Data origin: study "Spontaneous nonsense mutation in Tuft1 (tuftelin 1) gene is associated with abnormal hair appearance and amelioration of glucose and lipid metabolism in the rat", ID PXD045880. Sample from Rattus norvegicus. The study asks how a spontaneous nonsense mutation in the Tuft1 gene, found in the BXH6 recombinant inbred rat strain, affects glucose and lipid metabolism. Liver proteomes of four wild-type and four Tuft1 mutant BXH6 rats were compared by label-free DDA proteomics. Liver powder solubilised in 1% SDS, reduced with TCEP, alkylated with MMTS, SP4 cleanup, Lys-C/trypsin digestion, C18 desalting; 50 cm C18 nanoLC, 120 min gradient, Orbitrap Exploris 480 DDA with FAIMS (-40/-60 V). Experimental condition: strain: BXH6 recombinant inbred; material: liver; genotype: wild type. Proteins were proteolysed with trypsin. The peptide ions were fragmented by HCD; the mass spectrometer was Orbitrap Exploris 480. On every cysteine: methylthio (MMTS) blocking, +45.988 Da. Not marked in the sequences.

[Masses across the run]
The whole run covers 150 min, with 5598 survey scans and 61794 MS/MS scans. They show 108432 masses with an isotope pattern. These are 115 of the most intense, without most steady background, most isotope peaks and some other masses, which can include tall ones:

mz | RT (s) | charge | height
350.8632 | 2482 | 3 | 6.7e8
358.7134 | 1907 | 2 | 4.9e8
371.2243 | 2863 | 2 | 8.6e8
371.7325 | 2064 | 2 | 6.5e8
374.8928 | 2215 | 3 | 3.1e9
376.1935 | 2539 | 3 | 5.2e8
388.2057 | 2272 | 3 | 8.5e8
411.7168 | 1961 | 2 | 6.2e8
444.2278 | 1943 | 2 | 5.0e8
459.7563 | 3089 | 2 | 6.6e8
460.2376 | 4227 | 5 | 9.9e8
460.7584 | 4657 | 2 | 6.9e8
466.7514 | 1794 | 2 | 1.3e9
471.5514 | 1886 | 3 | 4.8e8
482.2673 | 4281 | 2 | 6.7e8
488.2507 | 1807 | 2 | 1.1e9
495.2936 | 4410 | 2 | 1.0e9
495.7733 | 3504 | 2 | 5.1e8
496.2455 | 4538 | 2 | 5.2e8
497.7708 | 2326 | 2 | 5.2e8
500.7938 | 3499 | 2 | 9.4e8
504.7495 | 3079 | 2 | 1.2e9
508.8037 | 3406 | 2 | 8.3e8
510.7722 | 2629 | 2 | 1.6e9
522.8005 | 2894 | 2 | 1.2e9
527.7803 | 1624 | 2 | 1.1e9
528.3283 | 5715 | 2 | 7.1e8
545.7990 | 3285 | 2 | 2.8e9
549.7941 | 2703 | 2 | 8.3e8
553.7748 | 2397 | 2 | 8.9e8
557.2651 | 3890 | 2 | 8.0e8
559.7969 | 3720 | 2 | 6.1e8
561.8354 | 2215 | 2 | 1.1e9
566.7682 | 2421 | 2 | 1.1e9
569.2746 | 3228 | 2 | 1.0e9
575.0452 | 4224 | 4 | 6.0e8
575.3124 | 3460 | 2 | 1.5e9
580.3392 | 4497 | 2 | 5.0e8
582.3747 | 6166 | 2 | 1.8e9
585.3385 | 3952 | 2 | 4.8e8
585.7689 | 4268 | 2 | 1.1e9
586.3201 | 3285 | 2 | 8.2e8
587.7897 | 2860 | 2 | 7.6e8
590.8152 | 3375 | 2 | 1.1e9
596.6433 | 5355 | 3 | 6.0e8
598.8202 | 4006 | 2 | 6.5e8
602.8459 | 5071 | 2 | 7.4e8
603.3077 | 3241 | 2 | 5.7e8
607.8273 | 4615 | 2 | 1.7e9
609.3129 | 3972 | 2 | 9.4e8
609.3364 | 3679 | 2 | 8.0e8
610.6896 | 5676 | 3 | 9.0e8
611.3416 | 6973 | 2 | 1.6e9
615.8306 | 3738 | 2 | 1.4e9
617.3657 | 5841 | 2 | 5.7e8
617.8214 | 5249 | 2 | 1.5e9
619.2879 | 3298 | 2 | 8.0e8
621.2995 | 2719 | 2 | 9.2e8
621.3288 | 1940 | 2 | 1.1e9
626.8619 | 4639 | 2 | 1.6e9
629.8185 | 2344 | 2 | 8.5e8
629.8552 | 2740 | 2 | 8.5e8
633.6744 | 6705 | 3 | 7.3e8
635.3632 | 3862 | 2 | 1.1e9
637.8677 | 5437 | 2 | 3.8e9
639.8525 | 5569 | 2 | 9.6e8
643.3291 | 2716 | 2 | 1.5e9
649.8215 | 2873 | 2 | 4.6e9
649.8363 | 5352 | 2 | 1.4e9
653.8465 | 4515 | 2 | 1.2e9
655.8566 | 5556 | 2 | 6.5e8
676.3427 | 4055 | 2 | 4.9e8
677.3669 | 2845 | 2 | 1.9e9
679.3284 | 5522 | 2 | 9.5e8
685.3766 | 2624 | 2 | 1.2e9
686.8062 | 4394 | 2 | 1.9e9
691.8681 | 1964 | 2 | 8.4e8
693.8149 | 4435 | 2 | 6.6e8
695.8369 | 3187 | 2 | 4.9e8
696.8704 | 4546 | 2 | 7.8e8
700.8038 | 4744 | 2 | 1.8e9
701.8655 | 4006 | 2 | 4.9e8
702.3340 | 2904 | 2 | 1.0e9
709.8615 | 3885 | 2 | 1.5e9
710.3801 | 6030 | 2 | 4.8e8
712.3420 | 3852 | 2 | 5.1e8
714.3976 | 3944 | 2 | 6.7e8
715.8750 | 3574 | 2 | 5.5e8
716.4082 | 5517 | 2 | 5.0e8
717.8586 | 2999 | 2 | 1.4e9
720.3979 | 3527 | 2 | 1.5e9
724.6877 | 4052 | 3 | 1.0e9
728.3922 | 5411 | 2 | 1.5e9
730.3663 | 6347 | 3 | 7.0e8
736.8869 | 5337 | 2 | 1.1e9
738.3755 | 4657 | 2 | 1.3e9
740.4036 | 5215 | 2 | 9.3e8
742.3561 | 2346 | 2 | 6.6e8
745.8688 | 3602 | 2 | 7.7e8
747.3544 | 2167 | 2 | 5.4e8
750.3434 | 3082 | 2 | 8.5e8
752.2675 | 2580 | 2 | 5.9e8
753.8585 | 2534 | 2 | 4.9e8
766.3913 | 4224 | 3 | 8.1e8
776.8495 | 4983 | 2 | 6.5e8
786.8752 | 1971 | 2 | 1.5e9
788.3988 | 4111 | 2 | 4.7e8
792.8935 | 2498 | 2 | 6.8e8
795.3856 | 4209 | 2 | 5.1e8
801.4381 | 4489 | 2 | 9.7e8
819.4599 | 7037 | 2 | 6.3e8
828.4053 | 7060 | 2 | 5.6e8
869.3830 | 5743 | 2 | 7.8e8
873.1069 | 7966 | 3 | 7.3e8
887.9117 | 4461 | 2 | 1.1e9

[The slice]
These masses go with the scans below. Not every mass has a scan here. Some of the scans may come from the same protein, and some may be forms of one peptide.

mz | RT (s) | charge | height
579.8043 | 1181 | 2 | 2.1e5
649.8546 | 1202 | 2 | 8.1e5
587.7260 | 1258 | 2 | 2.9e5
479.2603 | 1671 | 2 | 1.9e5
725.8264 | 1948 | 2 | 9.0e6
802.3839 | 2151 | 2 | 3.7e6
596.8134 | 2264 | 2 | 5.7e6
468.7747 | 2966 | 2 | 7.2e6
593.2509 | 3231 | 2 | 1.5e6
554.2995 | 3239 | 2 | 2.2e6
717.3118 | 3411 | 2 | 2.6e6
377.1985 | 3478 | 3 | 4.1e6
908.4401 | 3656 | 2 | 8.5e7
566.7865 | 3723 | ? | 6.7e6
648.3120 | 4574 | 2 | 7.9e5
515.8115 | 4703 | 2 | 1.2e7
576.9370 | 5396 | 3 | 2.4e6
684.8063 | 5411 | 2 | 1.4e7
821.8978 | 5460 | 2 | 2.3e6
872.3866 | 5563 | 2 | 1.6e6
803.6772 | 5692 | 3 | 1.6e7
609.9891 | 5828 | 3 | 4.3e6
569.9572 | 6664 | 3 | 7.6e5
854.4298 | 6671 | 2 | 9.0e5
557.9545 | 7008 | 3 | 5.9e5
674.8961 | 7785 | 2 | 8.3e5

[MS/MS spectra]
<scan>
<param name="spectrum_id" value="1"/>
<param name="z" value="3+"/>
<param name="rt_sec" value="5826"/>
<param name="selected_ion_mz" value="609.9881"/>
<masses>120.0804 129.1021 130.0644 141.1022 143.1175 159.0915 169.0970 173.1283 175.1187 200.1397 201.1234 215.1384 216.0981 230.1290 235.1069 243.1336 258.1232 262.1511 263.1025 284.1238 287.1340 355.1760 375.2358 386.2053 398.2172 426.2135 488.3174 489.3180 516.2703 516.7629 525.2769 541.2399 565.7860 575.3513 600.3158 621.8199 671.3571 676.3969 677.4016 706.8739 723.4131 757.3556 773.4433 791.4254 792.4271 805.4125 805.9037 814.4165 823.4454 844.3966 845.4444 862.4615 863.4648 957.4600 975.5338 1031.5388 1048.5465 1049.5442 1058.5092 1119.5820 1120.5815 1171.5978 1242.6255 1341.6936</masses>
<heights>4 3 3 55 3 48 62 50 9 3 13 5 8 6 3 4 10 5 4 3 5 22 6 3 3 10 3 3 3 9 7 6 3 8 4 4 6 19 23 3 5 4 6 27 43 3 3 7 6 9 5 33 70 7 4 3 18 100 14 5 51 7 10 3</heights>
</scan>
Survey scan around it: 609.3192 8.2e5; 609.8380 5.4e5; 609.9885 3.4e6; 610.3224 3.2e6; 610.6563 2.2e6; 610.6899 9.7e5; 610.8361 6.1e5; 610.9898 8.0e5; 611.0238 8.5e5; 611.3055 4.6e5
Fragment assignments: 175.12: y1; 757.36: y6; 957.46: y8; 1058.51: y9; 1171.60: y10; 1242.63: y11; 621.82: y11(2+); 1341.69: y12; 671.36: y12(2+); 706.87: y13(2+); 814.42: y15(2+); 201.12: b2; 805.41: y15-H2O(2+); 805.90: y15-NH3(2+); 173.13: a2; 120.08: Imm-F
Ranked matches:
  TVNTAVALTLSCFGTKR [very high]
Source protein: Arginase-1 (Arg1, P07824)

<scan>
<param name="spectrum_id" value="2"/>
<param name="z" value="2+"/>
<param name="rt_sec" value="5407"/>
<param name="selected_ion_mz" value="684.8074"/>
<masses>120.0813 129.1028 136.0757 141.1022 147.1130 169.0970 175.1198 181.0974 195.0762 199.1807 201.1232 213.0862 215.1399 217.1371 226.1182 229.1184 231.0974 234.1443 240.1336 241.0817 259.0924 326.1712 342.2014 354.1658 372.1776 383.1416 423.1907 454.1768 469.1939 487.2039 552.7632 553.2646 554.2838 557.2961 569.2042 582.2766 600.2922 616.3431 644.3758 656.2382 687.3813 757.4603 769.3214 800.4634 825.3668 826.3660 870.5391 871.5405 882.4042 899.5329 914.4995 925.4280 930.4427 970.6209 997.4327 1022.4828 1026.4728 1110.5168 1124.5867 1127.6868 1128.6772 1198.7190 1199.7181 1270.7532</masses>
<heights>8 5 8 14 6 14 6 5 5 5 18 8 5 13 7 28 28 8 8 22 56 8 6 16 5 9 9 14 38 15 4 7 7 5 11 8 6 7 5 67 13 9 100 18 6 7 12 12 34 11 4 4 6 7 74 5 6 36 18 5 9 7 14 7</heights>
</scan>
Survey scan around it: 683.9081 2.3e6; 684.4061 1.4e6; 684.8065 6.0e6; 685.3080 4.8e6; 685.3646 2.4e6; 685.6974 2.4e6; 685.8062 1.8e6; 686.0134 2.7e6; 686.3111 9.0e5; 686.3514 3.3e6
Fragment assignments: 147.11: y1; 234.14: y2; 383.14: y3; 454.18: y4; 569.20: y5; 656.24: y6; 769.32: y7; 882.40: y8; 997.43: y9; 1110.52: y10; 259.09: b2; 372.18: b3; 487.20: b4; 600.29: b5; 129.10: y1-H2O; 241.08: b2-H2O; 354.17: b3-H2O; 469.19: b4-H2O; 582.28: b5-H2O; 231.10: a2; 201.12: int(LS); 229.12: int(ID); 342.20: int(IDI)
Ranked matches:
  EEIDILSDACSK [very high]
Source protein: Mitochondrial proton/calcium exchanger protein (Letm1, Q5XIN6)

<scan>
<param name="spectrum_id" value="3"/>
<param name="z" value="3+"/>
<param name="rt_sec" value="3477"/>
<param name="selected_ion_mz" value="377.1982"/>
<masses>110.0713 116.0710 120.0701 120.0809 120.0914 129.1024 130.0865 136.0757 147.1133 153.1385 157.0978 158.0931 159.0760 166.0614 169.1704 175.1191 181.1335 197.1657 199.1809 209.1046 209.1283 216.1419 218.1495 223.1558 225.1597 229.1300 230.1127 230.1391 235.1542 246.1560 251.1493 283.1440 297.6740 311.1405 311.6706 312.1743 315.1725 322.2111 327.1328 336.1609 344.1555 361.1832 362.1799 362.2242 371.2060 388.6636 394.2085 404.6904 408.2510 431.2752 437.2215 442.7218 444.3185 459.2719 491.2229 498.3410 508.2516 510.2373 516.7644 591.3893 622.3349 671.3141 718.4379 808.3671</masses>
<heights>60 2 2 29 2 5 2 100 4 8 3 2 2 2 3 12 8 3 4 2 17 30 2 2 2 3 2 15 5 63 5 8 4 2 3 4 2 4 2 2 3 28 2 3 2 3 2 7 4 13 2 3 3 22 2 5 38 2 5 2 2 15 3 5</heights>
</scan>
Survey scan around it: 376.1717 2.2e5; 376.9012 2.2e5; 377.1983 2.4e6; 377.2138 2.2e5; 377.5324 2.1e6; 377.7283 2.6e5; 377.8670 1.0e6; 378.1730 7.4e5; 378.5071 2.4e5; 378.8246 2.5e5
Fragment assignments: 147.11: y1; 508.25: y4; 671.31: y5; 336.16: y5(2+); 459.27: b4; 230.14: b4(2+); 622.33: b5; 311.67: b5(2+); 129.10: y1-H2O; 130.09: y1-NH3; 116.07: y2-NH3(2+); 491.22: y4-NH3; 371.21: b3-NH3; 136.08: Imm-Y
Ranked matches:
  MKKAYMETK [moderate]
Source protein: RCG64286 (rCG_64286, A6IQ08), if the peptide is right

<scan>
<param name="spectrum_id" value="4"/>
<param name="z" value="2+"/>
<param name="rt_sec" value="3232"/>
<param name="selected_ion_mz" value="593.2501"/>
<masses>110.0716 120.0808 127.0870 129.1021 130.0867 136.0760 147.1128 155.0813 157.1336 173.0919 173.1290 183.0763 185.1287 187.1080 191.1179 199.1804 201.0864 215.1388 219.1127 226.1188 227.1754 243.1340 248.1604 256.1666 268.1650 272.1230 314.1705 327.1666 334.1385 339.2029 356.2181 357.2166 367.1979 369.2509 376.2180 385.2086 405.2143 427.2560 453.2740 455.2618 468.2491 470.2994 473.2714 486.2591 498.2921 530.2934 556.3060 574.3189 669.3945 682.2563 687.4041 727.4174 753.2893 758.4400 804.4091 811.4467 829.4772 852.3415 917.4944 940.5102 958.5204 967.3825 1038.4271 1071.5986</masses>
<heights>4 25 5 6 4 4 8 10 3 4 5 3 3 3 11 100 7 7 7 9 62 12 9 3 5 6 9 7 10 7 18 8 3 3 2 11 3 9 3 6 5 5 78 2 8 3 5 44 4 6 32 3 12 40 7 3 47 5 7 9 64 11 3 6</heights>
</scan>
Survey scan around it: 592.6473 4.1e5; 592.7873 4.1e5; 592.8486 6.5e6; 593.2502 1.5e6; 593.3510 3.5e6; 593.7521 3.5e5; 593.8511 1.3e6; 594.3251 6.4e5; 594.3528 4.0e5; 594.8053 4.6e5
Fragment assignments: 147.11: y1; 682.26: y6; 753.29: y7; 967.38: y9; 1038.43: y10; 219.11: b2; 334.14: b3; 129.10: y1-H2O; 130.09: y1-NH3; 191.12: a2; 120.08: Imm-F
Ranked matches:
  FADVAGCEEAK [high]
Source protein: a variant or close relative of AFG3 like matrix AAA peptidase subunit 2 (Afg3l2, F1LN92)
Apparently also in the isolation window: LLEAAITPQTK (2+), giving 227.18: b2; 248.16: y2; 356.22: b3; 376.22: y3; 427.26: b4; 473.27: y4; 498.29: b5; 574.32: y5; 687.40: y6; 758.44: y7; 829.48: y8; 958.52: y9; 1071.60: y10

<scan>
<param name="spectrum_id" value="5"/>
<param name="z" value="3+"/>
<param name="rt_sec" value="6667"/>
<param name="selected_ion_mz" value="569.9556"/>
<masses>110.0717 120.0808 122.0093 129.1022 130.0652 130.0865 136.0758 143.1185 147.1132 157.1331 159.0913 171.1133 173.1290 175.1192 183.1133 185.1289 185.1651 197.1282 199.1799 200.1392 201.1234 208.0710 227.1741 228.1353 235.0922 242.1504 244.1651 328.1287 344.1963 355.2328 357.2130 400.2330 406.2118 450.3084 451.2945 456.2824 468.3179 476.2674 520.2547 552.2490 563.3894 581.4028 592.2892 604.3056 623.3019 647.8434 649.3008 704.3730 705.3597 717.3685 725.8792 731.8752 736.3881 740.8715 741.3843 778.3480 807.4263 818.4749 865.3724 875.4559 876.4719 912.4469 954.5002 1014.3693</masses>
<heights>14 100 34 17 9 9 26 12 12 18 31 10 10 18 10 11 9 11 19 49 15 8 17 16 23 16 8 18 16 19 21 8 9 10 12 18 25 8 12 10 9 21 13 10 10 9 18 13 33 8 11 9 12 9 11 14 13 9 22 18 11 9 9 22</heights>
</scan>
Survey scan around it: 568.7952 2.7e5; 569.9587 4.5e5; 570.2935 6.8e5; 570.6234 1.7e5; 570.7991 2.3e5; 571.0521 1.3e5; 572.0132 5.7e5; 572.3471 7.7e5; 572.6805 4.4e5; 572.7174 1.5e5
Fragment assignments: 147.11: y1; 406.21: y3; 520.25: y4; 649.30: y5; 778.35: y6; 865.37: y7; 1014.37: y8; 242.15: b2; 355.23: b3; 468.32: b4; 581.40: b5; 129.10: y1-H2O; 130.09: y1-NH3; 450.31: b4-H2O; 451.29: b4-NH3; 563.39: b5-H2O
Ranked matches:
  QLILLLCSEENMQK [very high]
Source protein: Leucine-rich PPR motif-containing protein, mitochondrial (Lrpprc, Q5SGE0)

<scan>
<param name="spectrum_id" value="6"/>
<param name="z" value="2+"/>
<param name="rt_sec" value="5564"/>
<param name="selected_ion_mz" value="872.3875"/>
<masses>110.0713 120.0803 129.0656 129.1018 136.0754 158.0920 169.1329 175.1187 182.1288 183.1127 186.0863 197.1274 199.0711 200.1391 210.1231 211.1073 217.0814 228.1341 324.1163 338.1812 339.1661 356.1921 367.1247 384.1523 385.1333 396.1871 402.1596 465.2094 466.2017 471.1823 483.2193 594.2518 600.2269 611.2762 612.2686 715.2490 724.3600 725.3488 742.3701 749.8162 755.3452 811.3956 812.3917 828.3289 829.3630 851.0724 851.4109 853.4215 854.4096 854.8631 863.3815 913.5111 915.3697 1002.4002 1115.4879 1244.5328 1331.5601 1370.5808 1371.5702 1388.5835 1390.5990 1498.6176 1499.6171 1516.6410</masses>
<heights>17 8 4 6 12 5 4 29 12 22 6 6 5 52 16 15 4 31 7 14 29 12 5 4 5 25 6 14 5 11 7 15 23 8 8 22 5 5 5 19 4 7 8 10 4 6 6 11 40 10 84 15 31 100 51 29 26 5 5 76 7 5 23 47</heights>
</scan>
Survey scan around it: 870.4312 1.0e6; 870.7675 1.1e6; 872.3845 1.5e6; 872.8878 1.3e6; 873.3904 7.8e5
Fragment assignments: 175.12: y1; 324.12: y2; 471.18: y3; 600.23: y4; 715.25: y5; 828.33: y6; 915.37: y7; 1002.40: y8; 1115.49: y9; 1244.53: y10; 1331.56: y11; 1388.58: y12; 1516.64: y13; 228.13: b2; 356.19: b3; 742.37: b7; 158.09: y1-NH3; 1370.58: y12-H2O; 1498.62: y13-H2O; 1499.62: y13-NH3; 749.82: y13-H2O(2+); 210.12: b2-H2O; 211.11: b2-NH3; 338.18: b3-H2O; 339.17: b3-NH3; 396.19: b4-NH3; 483.22: b5-NH3; 611.28: b6-H2O; 612.27: b6-NH3; 724.36: b7-H2O; 725.35: b7-NH3; 811.40: b8-H2O; 200.14: a2; 863.38: precursor-H2O(2+); 186.09: int(QG); 199.07: int(SE-H2O); 217.08: int(SE); 402.16: int(QGSE); 120.08: Imm-F
Ranked matches:
  QVQGSEISSIDEFCR [very high]
Source protein: Vacuolar protein sorting-associated protein 28 homolog (Vps28, B5DEN9)

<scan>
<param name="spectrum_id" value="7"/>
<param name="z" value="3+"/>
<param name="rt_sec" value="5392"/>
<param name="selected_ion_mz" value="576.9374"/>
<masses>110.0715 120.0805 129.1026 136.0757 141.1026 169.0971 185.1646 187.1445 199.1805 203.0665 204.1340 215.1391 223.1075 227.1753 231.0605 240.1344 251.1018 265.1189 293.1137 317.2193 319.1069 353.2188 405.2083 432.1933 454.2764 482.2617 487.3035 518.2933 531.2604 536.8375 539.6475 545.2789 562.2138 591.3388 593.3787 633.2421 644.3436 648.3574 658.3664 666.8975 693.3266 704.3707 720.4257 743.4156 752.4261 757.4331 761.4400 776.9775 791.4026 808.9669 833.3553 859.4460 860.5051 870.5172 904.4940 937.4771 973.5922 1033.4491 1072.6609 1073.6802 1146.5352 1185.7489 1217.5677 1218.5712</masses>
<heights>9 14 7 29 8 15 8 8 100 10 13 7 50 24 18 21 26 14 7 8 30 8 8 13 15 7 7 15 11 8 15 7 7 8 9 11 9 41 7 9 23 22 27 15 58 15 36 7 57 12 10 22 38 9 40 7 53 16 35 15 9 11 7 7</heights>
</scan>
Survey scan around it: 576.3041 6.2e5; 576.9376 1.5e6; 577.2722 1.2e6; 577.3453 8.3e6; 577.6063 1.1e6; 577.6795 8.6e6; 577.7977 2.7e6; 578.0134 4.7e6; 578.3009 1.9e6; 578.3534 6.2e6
Fragment assignments: 562.21: y4; 633.24: y5; 833.36: y7; 1033.45: y9; 1146.54: y10; 1217.57: y11; 693.33: y13(2+); 231.06: b2; 129.10: y1-H2O; 203.07: a2; 110.07: Imm-H; 1218.57: y11 13C
Ranked matches:
  DDLPAALEASIACHEK [high]
Source protein: Leucine-rich PPR motif-containing protein, mitochondrial (Lrpprc, Q5SGE0)
Apparently also in the isolation window: LLGNM(ox)IVIVLGHHLGK (3+), giving 204.13: y2; 227.18: b2; 317.22: y3; 454.28: y4; 545.28: b5; 591.34: y5; 648.36: y6; 761.44: y7; 860.51: y8; 870.52: b8; 973.59: y9; 1072.66: y10; 1185.75: y11

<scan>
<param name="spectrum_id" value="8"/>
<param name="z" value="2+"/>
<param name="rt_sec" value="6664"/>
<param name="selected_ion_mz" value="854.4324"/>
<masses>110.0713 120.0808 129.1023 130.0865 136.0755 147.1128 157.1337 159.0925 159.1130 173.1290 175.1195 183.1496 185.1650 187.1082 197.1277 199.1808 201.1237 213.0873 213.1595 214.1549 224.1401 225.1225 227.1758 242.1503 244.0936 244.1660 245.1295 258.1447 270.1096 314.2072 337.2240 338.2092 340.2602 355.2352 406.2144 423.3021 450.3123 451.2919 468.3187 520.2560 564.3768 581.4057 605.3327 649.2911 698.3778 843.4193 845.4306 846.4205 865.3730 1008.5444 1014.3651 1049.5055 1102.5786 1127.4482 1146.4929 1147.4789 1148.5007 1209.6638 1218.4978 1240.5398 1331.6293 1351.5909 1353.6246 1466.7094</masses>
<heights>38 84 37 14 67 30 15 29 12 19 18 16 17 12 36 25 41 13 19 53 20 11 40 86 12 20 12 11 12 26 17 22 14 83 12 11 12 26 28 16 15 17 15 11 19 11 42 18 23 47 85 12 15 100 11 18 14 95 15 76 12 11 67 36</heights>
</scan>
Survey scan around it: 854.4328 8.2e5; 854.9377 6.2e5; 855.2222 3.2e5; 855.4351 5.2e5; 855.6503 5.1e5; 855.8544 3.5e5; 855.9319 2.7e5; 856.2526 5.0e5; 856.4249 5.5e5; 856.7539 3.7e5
Same neutral mass as scan 5, at another charge and at about the same time. The peaks in common include scan 5's b3, b4, b5, y1, y3, y4, y7 and y8.
Fragment assignments: 147.11: y1; 406.21: y3; 520.26: y4; 865.37: y7; 1014.37: y8; 1127.45: y9; 1240.54: y10; 1353.62: y11; 1466.71: y12; 242.15: b2; 355.24: b3; 468.32: b4; 581.41: b5; 129.10: y1-H2O; 130.09: y1-NH3; 258.14: y2-NH3; 224.14: b2-H2O; 225.12: b2-NH3; 337.22: b3-H2O; 338.21: b3-NH3; 450.31: b4-H2O; 451.29: b4-NH3; 564.38: b5-NH3; 214.15: a2; 845.43: precursor-H2O(2+); 199.18: int(LI-CO); 227.18: int(LI); 244.09: int(EN); 340.26: int(LIL)
Ranked matches:
  QLILLLCSEENMQK [very high]
Source protein: Leucine-rich PPR motif-containing protein, mitochondrial (Lrpprc, Q5SGE0)

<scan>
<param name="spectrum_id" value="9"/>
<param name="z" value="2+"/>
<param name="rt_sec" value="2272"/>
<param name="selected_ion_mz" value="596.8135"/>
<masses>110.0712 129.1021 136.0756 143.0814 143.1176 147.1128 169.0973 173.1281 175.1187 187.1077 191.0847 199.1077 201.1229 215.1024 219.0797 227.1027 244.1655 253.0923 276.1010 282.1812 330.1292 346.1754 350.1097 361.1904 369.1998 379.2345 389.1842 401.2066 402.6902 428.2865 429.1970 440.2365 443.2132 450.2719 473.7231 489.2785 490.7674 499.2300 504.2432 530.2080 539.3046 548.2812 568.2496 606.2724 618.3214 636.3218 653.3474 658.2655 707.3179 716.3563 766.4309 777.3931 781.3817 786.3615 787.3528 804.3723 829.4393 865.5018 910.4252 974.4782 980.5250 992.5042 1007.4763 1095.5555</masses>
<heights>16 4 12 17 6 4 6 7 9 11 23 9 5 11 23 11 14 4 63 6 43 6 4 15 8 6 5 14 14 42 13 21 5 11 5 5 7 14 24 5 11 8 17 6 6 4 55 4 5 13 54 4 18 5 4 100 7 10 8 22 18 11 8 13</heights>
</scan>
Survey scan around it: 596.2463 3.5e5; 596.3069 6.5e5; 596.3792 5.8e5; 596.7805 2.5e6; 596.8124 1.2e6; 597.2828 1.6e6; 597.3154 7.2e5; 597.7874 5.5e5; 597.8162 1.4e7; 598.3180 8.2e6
Fragment assignments: 147.11: y1; 244.17: y2; 716.36: y7; 829.44: y8; 992.50: y9; 201.12: b2; 129.10: y1-H2O; 346.18: b3-H2O; 173.13: a2; 136.08: Imm-Y
Ranked matches:
  VTYLTAQGDPK [high]
Source protein: Collagen alpha-1(XIV) chain (Col14a1, A6HRH1)
Apparently also in the isolation window: LAPEYEAAATR (2+), giving 175.12: y1; 282.18: b3; 489.28: y5; 618.32: y6; 781.38: y7; 910.43: y8; 1007.48: y9

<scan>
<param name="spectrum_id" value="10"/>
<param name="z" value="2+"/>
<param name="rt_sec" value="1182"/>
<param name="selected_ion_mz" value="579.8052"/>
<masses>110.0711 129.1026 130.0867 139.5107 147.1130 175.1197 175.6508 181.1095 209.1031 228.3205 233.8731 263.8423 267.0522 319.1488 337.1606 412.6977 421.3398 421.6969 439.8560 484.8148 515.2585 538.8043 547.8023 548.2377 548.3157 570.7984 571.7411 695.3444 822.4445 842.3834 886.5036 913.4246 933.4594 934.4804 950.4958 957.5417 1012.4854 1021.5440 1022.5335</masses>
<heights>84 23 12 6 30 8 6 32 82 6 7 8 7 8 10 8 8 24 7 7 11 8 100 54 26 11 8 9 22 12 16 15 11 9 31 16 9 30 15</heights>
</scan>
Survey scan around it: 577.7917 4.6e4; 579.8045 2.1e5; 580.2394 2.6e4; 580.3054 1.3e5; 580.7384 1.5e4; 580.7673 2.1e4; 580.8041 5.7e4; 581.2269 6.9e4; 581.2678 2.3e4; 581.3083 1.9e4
Fragment assignments: 147.11: y1; 822.44: y8; 950.50: y9; 1021.54: y10; 209.10: b2; 337.16: b3; 695.34: b7; 842.38: b8; 421.70: b8(2+); 913.42: b9; 1012.49: b10; 129.10: y1-H2O; 130.09: y1-NH3; 886.50: y9-CH4SO; 933.46: y9-NH3; 957.54: y10-CH4SO; 319.15: b3-H2O; 412.70: b8-H2O(2+); 181.11: a2; 547.80: precursor-CH4SO(2+); 570.80: precursor-H2O(2+); 110.07: Imm-H
Ranked matches:
  HAQSGTIM(ox)AVK [very high]
Source protein: mitogen-activated protein kinase kinase (Map2k3, F7EXM7)

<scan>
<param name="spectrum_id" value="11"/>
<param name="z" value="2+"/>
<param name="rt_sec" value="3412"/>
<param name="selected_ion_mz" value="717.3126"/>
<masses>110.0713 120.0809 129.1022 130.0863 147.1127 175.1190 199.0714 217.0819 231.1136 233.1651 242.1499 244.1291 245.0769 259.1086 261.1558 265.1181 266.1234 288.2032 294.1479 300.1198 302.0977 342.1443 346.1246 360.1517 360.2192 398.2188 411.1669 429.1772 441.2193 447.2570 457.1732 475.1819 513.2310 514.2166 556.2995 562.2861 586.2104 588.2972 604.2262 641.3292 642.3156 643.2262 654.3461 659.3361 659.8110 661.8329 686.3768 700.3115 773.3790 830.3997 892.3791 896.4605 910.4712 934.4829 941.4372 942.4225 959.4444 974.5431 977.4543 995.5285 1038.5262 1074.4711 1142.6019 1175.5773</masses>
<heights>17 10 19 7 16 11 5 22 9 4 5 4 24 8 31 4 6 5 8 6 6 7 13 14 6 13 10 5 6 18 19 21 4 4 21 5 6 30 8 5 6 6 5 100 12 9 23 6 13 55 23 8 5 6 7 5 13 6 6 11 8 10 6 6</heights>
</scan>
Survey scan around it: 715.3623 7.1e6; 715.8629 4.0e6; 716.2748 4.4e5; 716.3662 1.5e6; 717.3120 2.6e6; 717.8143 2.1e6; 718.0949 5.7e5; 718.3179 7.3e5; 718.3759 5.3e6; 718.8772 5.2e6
Fragment assignments: 147.11: y1; 261.16: y2; 447.26: y4; 562.29: y5; 659.34: y6; 773.38: y7; 830.40: y8; 959.44: y9; 1074.47: y10; 259.11: b2; 360.15: b3; 475.18: b4; 604.23: b5; 129.10: y1-H2O; 130.09: y1-NH3; 244.13: y2-NH3; 641.33: y6-H2O; 642.32: y6-NH3; 941.44: y9-H2O; 942.42: y9-NH3; 342.14: b3-H2O; 457.17: b4-H2O; 586.21: b5-H2O; 231.11: a2; 199.07: int(TD-H2O); 217.08: int(TD); 245.08: int(DE); 300.12: int(PDS); 302.10: int(DEG); 346.12: int(TDE); 513.23: int(PDSVN); 120.08: Imm-F
Ranked matches:
  (pyro)-QFTDEGNPDSVNK [very high]
Source protein: Solute carrier organic anion transporter family member 1B2 (Slco1b2, Q9QZX8)

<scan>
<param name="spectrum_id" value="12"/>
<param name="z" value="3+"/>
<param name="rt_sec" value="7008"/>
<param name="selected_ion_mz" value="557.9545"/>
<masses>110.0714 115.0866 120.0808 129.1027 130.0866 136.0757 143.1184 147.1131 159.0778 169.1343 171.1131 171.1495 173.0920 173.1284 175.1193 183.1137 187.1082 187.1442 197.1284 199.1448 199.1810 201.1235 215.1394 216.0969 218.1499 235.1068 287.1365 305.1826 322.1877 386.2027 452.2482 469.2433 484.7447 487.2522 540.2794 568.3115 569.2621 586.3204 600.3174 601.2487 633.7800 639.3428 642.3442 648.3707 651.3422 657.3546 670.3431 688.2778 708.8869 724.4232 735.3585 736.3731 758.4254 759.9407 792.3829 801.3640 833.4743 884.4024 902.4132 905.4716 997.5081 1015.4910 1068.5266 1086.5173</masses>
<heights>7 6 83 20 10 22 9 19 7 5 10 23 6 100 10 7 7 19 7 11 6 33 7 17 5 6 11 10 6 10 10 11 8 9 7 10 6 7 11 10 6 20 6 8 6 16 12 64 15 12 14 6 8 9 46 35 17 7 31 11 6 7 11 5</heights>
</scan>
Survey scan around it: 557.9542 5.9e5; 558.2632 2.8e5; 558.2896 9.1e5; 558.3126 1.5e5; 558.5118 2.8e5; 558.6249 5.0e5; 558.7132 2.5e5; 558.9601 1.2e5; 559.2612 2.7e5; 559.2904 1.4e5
Against scan 1, this peptide measures about 156.10 Da lighter. The peaks in common include scan 1's b2. Moved by the same mass, divided by the ion's charge: that scan's y6 to 601.25 (y5 here), y8 to 801.36 (y7 here), y9 to 902.41 (y8 here), y10 to 1015.49 (y9 here), y15(2+) to 736.37 (y14(2+) here).
Fragment assignments: 147.11: y1; 305.18: y3; 452.25: y4; 601.25: y5; 688.28: y6; 801.36: y7; 902.41: y8; 1015.49: y9; 736.37: y14(2+); 201.12: b2; 487.25: b5; 586.32: b6; 657.35: b7; 129.10: y1-H2O; 130.09: y1-NH3; 884.40: y8-H2O; 1068.53: y10-H2O; 670.34: y13-H2O(2+); 183.11: b2-H2O; 469.24: b5-H2O; 568.31: b6-H2O; 639.34: b7-H2O; 173.13: a2; 143.12: int(AV-CO); 159.08: int(GT); 171.11: int(AV); 173.09: int(TA); 187.14: int(LT-CO); 197.13: int(LT-H2O); 215.14: int(LT); 216.10: int(NT); 287.14: int(NTA); 386.20: int(VNTA); 120.08: Imm-F
Ranked matches:
  TVNTAVALTLSCFGTK [very high]
Source protein: Arginase-1 (Arg1, P07824)

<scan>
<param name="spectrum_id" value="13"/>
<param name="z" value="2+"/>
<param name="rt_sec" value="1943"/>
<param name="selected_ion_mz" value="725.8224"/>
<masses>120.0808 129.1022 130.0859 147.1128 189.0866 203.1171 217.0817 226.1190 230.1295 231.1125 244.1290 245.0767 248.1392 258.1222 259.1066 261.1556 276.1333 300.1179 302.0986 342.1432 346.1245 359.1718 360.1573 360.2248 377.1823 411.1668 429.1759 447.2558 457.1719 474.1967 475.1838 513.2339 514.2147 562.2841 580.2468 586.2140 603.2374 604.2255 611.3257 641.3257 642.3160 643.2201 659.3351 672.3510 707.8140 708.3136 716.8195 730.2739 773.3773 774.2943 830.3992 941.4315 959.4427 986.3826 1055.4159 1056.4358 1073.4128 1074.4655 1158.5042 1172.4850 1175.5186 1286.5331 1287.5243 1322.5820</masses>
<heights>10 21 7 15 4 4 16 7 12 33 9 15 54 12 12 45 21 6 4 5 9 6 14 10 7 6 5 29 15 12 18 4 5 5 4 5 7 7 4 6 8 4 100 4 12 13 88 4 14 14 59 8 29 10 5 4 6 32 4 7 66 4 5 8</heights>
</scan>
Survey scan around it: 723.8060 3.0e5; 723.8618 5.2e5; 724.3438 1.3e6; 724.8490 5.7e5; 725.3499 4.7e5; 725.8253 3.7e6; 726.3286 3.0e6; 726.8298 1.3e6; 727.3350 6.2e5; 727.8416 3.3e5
Against scan 11, the neutral mass is about 17.02 Da heavier. Recurring here: that scan's y2, y4, y5, y6, y7, y8, y9 and y10. Shifted by that mass: scan 11's b2 to 276.13.
Fragment assignments: 147.11: y1; 261.16: y2; 360.22: y3; 447.26: y4; 562.28: y5; 659.34: y6; 773.38: y7; 830.40: y8; 959.44: y9; 1074.47: y10; 1175.52: y11; 1322.58: y12; 276.13: b2; 377.18: b3; 129.10: y1-H2O; 130.09: y1-NH3; 244.13: y2-NH3; 641.33: y6-H2O; 941.43: y9-H2O; 258.12: b2-H2O; 259.11: b2-NH3; 359.17: b3-H2O; 360.16: b3-NH3; 474.20: b4-H2O; 475.18: b4-NH3; 603.24: b5-H2O; 604.23: b5-NH3; 986.38: b9-H2O; 1073.41: b10-H2O; 1172.49: b11-H2O; 1286.53: b12-H2O; 248.14: a2; 716.82: precursor-H2O(2+); 189.09: int(TD-CO); 217.08: int(TD); 245.08: int(DE); 300.12: int(PDS); 302.10: int(DEG); 346.12: int(TDE); 513.23: int(PDSVN); 120.08: Imm-F
Ranked matches:
  QFTDEGNPDSVNK [high]
Source protein: Solute carrier organic anion transporter family member 1B2 (Slco1b2, Q9QZX8)

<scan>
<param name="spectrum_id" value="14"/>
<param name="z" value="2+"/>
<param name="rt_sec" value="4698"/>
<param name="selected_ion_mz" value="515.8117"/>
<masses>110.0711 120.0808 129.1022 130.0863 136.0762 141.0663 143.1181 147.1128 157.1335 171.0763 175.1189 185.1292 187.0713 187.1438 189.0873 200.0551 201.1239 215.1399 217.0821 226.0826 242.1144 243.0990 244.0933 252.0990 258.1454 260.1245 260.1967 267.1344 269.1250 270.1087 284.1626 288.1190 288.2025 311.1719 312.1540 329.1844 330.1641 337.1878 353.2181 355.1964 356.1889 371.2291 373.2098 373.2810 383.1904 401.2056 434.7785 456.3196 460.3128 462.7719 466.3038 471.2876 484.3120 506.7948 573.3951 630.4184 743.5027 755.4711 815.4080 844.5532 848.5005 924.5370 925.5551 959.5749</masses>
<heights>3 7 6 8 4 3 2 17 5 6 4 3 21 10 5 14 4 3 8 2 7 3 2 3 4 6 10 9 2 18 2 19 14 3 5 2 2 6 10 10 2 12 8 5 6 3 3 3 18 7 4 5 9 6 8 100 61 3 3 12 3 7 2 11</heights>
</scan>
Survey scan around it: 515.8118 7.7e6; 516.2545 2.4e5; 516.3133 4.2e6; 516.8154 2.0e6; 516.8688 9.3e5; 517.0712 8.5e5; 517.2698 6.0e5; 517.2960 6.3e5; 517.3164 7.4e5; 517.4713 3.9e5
Fragment assignments: 147.11: y1; 260.20: y2; 373.28: y3; 630.42: y5; 743.50: y6; 844.55: y7; 959.57: y8; 187.07: b2; 288.12: b3; 401.21: b4; 129.10: y1-H2O; 130.09: y1-NH3; 456.32: y4-H2O; 471.29: y8-H2O(2+); 270.11: b3-H2O; 383.19: b4-H2O; 260.12: a3; 373.21: a4; 187.14: int(TI-CO); 189.09: int(DT-CO); 215.14: int(TI); 217.08: int(DT); 312.15: int(DTI-H2O); 330.16: int(DTI)
Ranked matches:
  ADTIRTLIK [high]
  ADTITRLIK [very low]
Source protein: DNA replication complex GINS protein PSF2 (Gins2, D3ZSY6)

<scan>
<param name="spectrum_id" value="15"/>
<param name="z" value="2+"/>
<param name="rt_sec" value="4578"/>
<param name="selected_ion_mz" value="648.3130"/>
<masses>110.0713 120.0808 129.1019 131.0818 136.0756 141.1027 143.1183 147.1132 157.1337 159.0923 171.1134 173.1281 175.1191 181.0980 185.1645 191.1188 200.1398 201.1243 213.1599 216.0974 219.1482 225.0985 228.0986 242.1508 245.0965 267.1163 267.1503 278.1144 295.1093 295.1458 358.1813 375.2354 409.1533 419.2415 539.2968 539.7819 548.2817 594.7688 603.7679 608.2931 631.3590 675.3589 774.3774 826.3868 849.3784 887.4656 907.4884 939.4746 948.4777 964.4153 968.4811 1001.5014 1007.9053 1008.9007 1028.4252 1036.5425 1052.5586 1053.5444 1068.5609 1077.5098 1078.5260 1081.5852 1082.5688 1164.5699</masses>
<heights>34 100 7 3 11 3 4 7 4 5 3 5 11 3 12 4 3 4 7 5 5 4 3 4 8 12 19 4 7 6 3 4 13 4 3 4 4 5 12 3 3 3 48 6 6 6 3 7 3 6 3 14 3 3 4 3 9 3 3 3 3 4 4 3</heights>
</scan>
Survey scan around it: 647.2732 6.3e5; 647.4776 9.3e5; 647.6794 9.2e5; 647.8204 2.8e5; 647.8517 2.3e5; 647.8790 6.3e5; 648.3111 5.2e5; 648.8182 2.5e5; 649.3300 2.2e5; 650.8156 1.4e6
Fragment assignments: 175.12: y1; 419.24: y3; 548.28: y4; 774.38: y6; 887.47: y7; 1001.50: y8; 1164.57: y9; 295.11: b2; 409.15: b3; 267.12: a2; 278.11: int(YN); 120.08: Imm-F; 136.08: Imm-Y
Ranked matches:
  MYNLPEEPFR [very high]
Source protein: Ankyrin repeat domain 27 (Ankrd27, A0A8I5ZNY3)

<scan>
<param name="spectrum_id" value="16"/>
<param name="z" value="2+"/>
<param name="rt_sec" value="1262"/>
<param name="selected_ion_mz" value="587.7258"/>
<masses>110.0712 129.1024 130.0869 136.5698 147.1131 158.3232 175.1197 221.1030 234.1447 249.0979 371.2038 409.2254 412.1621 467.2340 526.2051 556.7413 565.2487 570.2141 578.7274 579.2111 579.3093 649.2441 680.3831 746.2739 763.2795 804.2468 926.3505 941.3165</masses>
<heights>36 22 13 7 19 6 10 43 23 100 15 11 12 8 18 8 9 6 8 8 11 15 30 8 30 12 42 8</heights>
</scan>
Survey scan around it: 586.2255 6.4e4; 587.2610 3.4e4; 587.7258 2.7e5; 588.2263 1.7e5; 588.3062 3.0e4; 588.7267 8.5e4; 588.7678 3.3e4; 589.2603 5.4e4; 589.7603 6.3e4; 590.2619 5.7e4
Fragment assignments: 147.11: y1; 234.14: y2; 371.20: y3; 649.24: y5; 763.28: y6; 926.35: y7; 249.10: b2; 412.16: b3; 526.21: b4; 804.25: b6; 129.10: y1-H2O; 130.09: y1-NH3; 221.10: a2; 579.21: precursor-NH3(2+); 110.07: Imm-H
Ranked matches:
  (pyro)-QHYNCEHSK [very high]
Source protein: Serpin H1 (Serpinh1, P29457)

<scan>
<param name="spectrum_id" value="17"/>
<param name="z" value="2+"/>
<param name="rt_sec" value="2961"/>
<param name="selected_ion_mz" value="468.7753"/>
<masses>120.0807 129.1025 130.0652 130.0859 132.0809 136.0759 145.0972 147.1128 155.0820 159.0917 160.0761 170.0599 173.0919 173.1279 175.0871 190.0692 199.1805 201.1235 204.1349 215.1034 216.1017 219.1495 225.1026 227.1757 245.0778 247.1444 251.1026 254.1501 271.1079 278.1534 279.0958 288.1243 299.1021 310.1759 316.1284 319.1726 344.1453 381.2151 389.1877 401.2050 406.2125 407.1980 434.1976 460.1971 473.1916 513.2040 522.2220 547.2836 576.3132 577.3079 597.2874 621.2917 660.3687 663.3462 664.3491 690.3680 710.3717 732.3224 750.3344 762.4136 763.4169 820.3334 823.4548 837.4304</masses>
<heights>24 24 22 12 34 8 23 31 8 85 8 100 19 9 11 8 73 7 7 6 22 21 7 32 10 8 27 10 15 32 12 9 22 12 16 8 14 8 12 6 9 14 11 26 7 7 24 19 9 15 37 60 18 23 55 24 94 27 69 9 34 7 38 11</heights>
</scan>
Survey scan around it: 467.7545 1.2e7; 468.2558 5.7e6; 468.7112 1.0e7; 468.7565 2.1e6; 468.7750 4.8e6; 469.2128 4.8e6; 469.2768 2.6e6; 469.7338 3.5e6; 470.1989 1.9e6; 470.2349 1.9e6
Fragment assignments: 147.11: y1; 310.18: y2; 381.22: y3; 597.29: y5; 710.37: y6; 823.45: y7; 227.18: b2; 129.10: y1-H2O; 130.09: y1-NH3; 199.18: a2; 401.21: int(ISEA); 136.08: Imm-Y
Ranked matches:
  ILISEAYK [very high]
Source protein: AFG3 like matrix AAA peptidase subunit 2 (Afg3l2, F1LN92)
Apparently also in the isolation window: WEVDEMK (2+), giving 278.15: y2; 316.13: b2; 407.20: y3; 522.22: y4; 621.29: y5; 750.33: y6

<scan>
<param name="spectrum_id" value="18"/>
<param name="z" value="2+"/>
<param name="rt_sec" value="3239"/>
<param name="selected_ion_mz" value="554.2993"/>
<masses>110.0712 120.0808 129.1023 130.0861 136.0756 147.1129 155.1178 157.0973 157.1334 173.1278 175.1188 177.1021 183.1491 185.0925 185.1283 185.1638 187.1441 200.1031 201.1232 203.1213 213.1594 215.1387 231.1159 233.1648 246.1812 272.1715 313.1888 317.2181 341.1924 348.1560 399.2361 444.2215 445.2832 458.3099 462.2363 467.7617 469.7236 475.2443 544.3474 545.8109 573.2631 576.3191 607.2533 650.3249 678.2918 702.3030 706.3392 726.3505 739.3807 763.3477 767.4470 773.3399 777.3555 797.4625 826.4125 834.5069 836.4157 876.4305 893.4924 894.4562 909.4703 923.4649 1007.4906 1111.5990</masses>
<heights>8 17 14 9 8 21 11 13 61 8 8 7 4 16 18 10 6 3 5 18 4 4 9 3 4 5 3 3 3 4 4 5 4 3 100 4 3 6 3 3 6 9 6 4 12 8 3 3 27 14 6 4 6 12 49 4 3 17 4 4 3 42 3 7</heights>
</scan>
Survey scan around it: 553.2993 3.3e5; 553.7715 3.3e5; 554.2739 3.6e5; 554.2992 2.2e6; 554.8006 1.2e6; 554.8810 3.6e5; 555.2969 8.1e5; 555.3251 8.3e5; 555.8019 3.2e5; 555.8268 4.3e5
Fragment assignments: 147.11: y1; 246.18: y2; 317.22: y3; 576.32: y5; 739.38: y6; 826.41: y7; 923.46: y8; 462.24: y8(2+); 185.13: b2; 129.10: y1-H2O; 130.09: y1-NH3; 157.13: a2; 157.10: int(PS-CO); 185.09: int(PS); 200.10: int(QA); 348.16: int(PSY); 607.25: int(PSYMQ); 678.29: int(PSYMQA); 136.08: Imm-Y
Ranked matches:
  AIPSYMQAVK [very high]
Source protein: Importin 4 (Predicted), isoform CRA_b (Ipo4, A6KH24)

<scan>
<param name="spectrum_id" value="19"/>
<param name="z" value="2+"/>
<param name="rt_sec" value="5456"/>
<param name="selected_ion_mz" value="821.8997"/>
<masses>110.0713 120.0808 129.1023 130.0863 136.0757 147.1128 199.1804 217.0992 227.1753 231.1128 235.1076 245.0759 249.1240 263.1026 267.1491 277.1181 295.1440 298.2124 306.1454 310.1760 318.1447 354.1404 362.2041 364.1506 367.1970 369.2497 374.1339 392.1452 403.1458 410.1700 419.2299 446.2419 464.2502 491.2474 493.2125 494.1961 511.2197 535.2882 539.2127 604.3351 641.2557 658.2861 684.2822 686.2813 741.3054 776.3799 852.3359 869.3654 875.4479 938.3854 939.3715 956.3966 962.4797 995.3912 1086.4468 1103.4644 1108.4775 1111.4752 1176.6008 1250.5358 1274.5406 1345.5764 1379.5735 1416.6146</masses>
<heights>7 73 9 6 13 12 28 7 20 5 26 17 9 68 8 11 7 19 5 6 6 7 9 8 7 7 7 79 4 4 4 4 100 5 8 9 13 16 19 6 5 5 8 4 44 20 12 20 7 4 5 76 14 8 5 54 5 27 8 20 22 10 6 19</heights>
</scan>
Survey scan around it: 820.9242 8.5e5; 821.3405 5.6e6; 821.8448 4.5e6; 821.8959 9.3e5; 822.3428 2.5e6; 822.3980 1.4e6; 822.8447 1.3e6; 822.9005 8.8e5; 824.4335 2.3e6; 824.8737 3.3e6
Fragment assignments: 147.11: y1; 362.20: y4; 491.25: y5; 604.34: y6; 776.38: y8; 875.45: y9; 962.48: y10; 1111.48: y11; 1274.54: y12; 1345.58: y13; 1416.61: y14; 227.18: b2; 298.21: b3; 369.25: b4; 129.10: y1-H2O; 130.09: y1-NH3; 199.18: a2; 306.15: int(AAY); 419.23: int(IAAY); 136.08: Imm-Y
Ranked matches:
  LIAAYCSVGDIEGASK [very high]
Source protein: Leucine-rich PPR motif-containing protein, mitochondrial (Lrpprc, Q5SGE0)
Apparently also in the isolation window: FDEFFSQGCAPGYK (2+), giving 263.10: b2; 310.18: y2; 367.20: y3; 392.15: b3; 464.25: y4; 535.29: y5; 539.21: b4; 684.28: y6; 686.28: b5; 741.31: y7; 869.37: y8; 956.40: y9; 1103.46: y10; 1250.54: y11; 1379.57: y12

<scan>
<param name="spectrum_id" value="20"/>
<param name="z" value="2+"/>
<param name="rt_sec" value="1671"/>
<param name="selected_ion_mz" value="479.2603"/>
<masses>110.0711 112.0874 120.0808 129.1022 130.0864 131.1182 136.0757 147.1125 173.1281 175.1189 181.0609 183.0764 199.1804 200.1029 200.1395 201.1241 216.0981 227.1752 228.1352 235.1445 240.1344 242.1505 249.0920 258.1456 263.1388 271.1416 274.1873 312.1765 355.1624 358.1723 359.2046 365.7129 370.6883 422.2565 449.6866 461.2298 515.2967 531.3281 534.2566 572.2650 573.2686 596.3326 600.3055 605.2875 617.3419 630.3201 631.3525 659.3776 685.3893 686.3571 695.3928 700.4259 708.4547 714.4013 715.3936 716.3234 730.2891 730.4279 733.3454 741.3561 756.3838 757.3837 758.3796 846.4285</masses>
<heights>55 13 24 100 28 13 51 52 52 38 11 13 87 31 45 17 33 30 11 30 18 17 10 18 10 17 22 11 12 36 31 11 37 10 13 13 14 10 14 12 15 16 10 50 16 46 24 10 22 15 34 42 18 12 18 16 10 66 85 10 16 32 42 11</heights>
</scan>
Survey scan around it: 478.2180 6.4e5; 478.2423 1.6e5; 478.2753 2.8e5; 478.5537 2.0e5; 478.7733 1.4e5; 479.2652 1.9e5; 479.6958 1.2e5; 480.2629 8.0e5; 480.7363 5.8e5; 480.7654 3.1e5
Fragment assignments: 175.12: y1; 359.20: y3; 758.38: y7; 200.14: b2; 271.14: y5-NH3(2+); 741.36: y7-NH3; 370.69: y7-H2O(2+); 112.09: Imm-R-NH3
Ranked matches:
  KAAEAQPSR [high]
Source protein: Solute carrier organic anion transporter family member 1B2 (Slco1b2, Q9QZX8)

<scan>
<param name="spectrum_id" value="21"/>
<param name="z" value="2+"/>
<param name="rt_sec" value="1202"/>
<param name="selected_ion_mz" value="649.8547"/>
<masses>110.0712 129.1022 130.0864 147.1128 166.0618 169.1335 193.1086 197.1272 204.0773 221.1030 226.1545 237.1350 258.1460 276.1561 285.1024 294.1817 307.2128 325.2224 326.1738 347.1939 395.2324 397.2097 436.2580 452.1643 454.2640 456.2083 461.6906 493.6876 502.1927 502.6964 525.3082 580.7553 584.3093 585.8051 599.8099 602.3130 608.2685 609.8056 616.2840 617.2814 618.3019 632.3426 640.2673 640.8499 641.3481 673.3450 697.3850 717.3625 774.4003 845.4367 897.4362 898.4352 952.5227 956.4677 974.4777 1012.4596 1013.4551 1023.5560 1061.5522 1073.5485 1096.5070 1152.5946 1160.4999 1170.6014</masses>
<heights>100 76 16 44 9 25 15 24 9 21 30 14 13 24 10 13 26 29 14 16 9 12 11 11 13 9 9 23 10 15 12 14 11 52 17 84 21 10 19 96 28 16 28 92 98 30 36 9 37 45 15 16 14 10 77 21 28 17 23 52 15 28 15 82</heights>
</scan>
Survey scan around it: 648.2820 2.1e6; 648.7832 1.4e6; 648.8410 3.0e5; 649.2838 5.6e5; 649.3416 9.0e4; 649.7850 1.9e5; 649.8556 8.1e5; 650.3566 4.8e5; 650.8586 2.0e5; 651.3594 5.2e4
Fragment assignments: 147.11: y1; 276.16: y2; 347.19: y3; 602.31: y6; 673.35: y7; 774.40: y8; 845.44: y9; 974.48: y10; 1073.55: y11; 1170.60: y12; 585.81: y12(2+); 226.15: b2; 325.22: b3; 454.26: b4; 525.31: b5; 697.39: b7; 952.52: b10; 1023.56: b11; 1152.59: b12; 129.10: y1-H2O; 130.09: y1-NH3; 258.15: y2-H2O; 584.31: y6-H2O; 956.47: y10-H2O; 307.21: b3-H2O; 436.26: b4-H2O; 640.85: precursor-H2O(2+); 641.35: precursor-NH3(2+); 169.13: int(PV-CO); 197.13: int(PV); 326.17: int(PVE); 397.21: int(PVEA); 456.21: int(PGTAE)
Ranked matches:
  KPVEATAPGTAEK [very high]
Source protein: a variant or close relative of Serpin H1 (Serpinh1, P29457)

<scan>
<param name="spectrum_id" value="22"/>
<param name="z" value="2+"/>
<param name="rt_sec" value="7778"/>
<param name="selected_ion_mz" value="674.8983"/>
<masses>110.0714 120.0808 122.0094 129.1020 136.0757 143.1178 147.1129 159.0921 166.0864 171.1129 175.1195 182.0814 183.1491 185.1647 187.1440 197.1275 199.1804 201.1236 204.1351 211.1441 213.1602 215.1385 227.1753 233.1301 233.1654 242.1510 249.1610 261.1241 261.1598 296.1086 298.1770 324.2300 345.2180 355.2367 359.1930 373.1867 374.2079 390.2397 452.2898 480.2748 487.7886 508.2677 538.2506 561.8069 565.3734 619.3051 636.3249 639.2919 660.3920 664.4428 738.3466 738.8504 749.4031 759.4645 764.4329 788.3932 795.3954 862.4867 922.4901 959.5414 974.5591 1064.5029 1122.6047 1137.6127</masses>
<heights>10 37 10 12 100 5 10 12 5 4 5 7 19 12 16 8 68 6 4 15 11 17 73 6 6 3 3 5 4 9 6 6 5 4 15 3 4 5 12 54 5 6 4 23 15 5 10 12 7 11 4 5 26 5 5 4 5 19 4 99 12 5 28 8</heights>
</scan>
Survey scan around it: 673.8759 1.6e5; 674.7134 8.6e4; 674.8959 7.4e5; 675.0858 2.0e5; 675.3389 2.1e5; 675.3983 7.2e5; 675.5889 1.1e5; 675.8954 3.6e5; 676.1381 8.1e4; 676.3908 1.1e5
Fragment assignments: 147.11: y1; 296.11: y2; 508.27: y4; 636.32: y5; 749.40: y6; 862.49: y7; 959.54: y8; 480.27: y8(2+); 1122.60: y9; 561.81: y9(2+); 227.18: b2; 390.24: b3; 129.10: y1-H2O; 199.18: a2; 183.15: int(PL-CO); 185.16: int(IV-CO); 211.14: int(PL); 213.16: int(IV); 233.13: int(YP-CO); 242.15: int(LQ); 261.12: int(YP); 324.23: int(PLL); 355.24: int(LLQ); 374.21: int(LYP); 452.29: int(PLLQ); 565.37: int(PLLQI); 664.44: int(PLLQIV); 136.08: Imm-Y
Ranked matches:
  LLYPLLQIVCK [high]
Source protein: Importin 4 (Predicted), isoform CRA_b (Ipo4, A6KH24)

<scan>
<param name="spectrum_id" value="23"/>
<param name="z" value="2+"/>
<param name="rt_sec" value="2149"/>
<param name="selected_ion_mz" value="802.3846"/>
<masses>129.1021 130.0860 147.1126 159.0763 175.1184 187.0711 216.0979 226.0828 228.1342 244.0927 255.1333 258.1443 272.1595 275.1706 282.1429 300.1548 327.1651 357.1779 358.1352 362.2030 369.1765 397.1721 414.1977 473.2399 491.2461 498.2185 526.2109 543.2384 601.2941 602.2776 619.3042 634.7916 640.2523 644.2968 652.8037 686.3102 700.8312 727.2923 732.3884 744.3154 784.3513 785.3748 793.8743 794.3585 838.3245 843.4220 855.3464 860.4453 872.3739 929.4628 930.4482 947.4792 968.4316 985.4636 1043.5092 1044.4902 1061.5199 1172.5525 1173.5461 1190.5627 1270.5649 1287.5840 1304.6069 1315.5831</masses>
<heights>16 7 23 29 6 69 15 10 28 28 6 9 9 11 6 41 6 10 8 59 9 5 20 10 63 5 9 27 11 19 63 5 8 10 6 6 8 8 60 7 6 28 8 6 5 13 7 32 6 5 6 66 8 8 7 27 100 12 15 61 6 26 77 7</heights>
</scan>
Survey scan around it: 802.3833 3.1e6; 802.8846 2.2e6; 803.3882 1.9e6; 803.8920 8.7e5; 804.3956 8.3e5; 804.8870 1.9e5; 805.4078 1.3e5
Fragment assignments: 147.11: y1; 275.17: y2; 362.20: y3; 491.25: y4; 619.30: y5; 732.39: y6; 860.45: y7; 947.48: y8; 1061.52: y9; 1190.56: y10; 1304.61: y11; 652.80: y11(2+); 187.07: b2; 300.15: b3; 414.20: b4; 543.24: b5; 744.32: b7; 872.37: b8; 985.46: b9; 129.10: y1-H2O; 130.09: y1-NH3; 258.14: y2-NH3; 473.24: y4-H2O; 601.29: y5-H2O; 602.28: y5-NH3; 843.42: y7-NH3; 929.46: y8-H2O; 930.45: y8-NH3; 1043.51: y9-H2O; 1044.49: y9-NH3; 1172.55: y10-H2O; 1173.55: y10-NH3; 1287.58: y11-NH3; 644.30: y11-NH3(2+); 700.83: y12-NH3(2+); 282.14: b3-H2O; 397.17: b4-NH3; 526.21: b5-NH3; 640.25: b6-NH3; 727.29: b7-NH3; 855.35: b8-NH3; 968.43: b9-NH3; 159.08: a2; 272.16: a3; 793.87: precursor-NH3(2+); 216.10: int(SQ); 226.08: int(NE-H2O); 228.13: int(LN); 244.09: int(NE); 357.18: int(LNE); 358.14: int(NEN)
Ranked matches:
  DALNENSQLQESQK [very high]
Source protein: Melanoma inhibitory activity protein 2 (Mia2, A0A8I5ZSK4)

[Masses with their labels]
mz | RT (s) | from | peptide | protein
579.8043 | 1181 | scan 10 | HAQSGTIM(ox)AVK | Map2k3
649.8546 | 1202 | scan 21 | KPVEATAPGTAEK | a variant or close relative of Serpinh1
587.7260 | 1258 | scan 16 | (pyro)-QHYNCEHSK | Serpinh1
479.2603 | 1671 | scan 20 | KAAEAQPSR | Slco1b2
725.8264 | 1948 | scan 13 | QFTDEGNPDSVNK | Slco1b2
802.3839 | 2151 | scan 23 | DALNENSQLQESQK | Mia2
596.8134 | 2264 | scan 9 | VTYLTAQGDPK | Col14a1
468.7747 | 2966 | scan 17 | ILISEAYK | Afg3l2
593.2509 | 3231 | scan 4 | FADVAGCEEAK | a variant or close relative of Afg3l2
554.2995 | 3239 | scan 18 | AIPSYMQAVK | Ipo4
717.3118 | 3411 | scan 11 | (pyro)-QFTDEGNPDSVNK | Slco1b2
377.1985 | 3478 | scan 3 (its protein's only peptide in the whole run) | MKKAYMETK (uncertain) | RCG64286 (A6IQ08), if the peptide is right (rests on one peptide)
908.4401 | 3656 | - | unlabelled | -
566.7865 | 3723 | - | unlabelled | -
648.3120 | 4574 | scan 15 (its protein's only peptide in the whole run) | MYNLPEEPFR | Ankrd27 (rests on one peptide)
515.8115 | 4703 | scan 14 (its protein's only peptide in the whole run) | ADTIRTLIK | Gins2 (rests on one peptide)
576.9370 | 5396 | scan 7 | DDLPAALEASIACHEK | Lrpprc
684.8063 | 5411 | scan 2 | EEIDILSDACSK | Letm1
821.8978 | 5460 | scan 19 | LIAAYCSVGDIEGASK | Lrpprc
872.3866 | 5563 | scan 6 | QVQGSEISSIDEFCR | Vps28
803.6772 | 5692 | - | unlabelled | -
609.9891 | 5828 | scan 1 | TVNTAVALTLSCFGTKR | Arg1
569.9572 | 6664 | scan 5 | QLILLLCSEENMQK | Lrpprc
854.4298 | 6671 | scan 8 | QLILLLCSEENMQK | Lrpprc
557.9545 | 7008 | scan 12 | TVNTAVALTLSCFGTK | Arg1
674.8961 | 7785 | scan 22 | LLYPLLQIVCK | Ipo4

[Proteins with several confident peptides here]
- Scans 1 and 12: 2 peptides of Arginase-1 (Arg1, P07824). These scans cover residues 292-308 of its 323 residues.
- Scans 4 and 17: 2 peptides of AFG3 like matrix AAA peptidase subunit 2 (Afg3l2, F1LN92) or of its close relatives.
- Scans 5, 7, 8 and 19: 3 peptides of Leucine-rich PPR motif-containing protein, mitochondrial (Lrpprc, Q5SGE0). These scans cover residues 202-217, 683-696 and 835-850 of its 1392 residues.
- Scans 11, 13 and 20: 2 peptides of Solute carrier organic anion transporter family member 1B2 (Slco1b2, Q9QZX8). These scans cover residues 9-17 and 658-670 of its 687 residues.
- Scans 16 and 21: 2 peptides of Serpin H1 (Serpinh1, P29457) or of its close relatives.
- Scans 18 and 22: 2 peptides of Importin 4 (Predicted), isoform CRA_b (Ipo4, A6KH24). These scans cover residues 391-401 and 752-761 of its 1081 residues.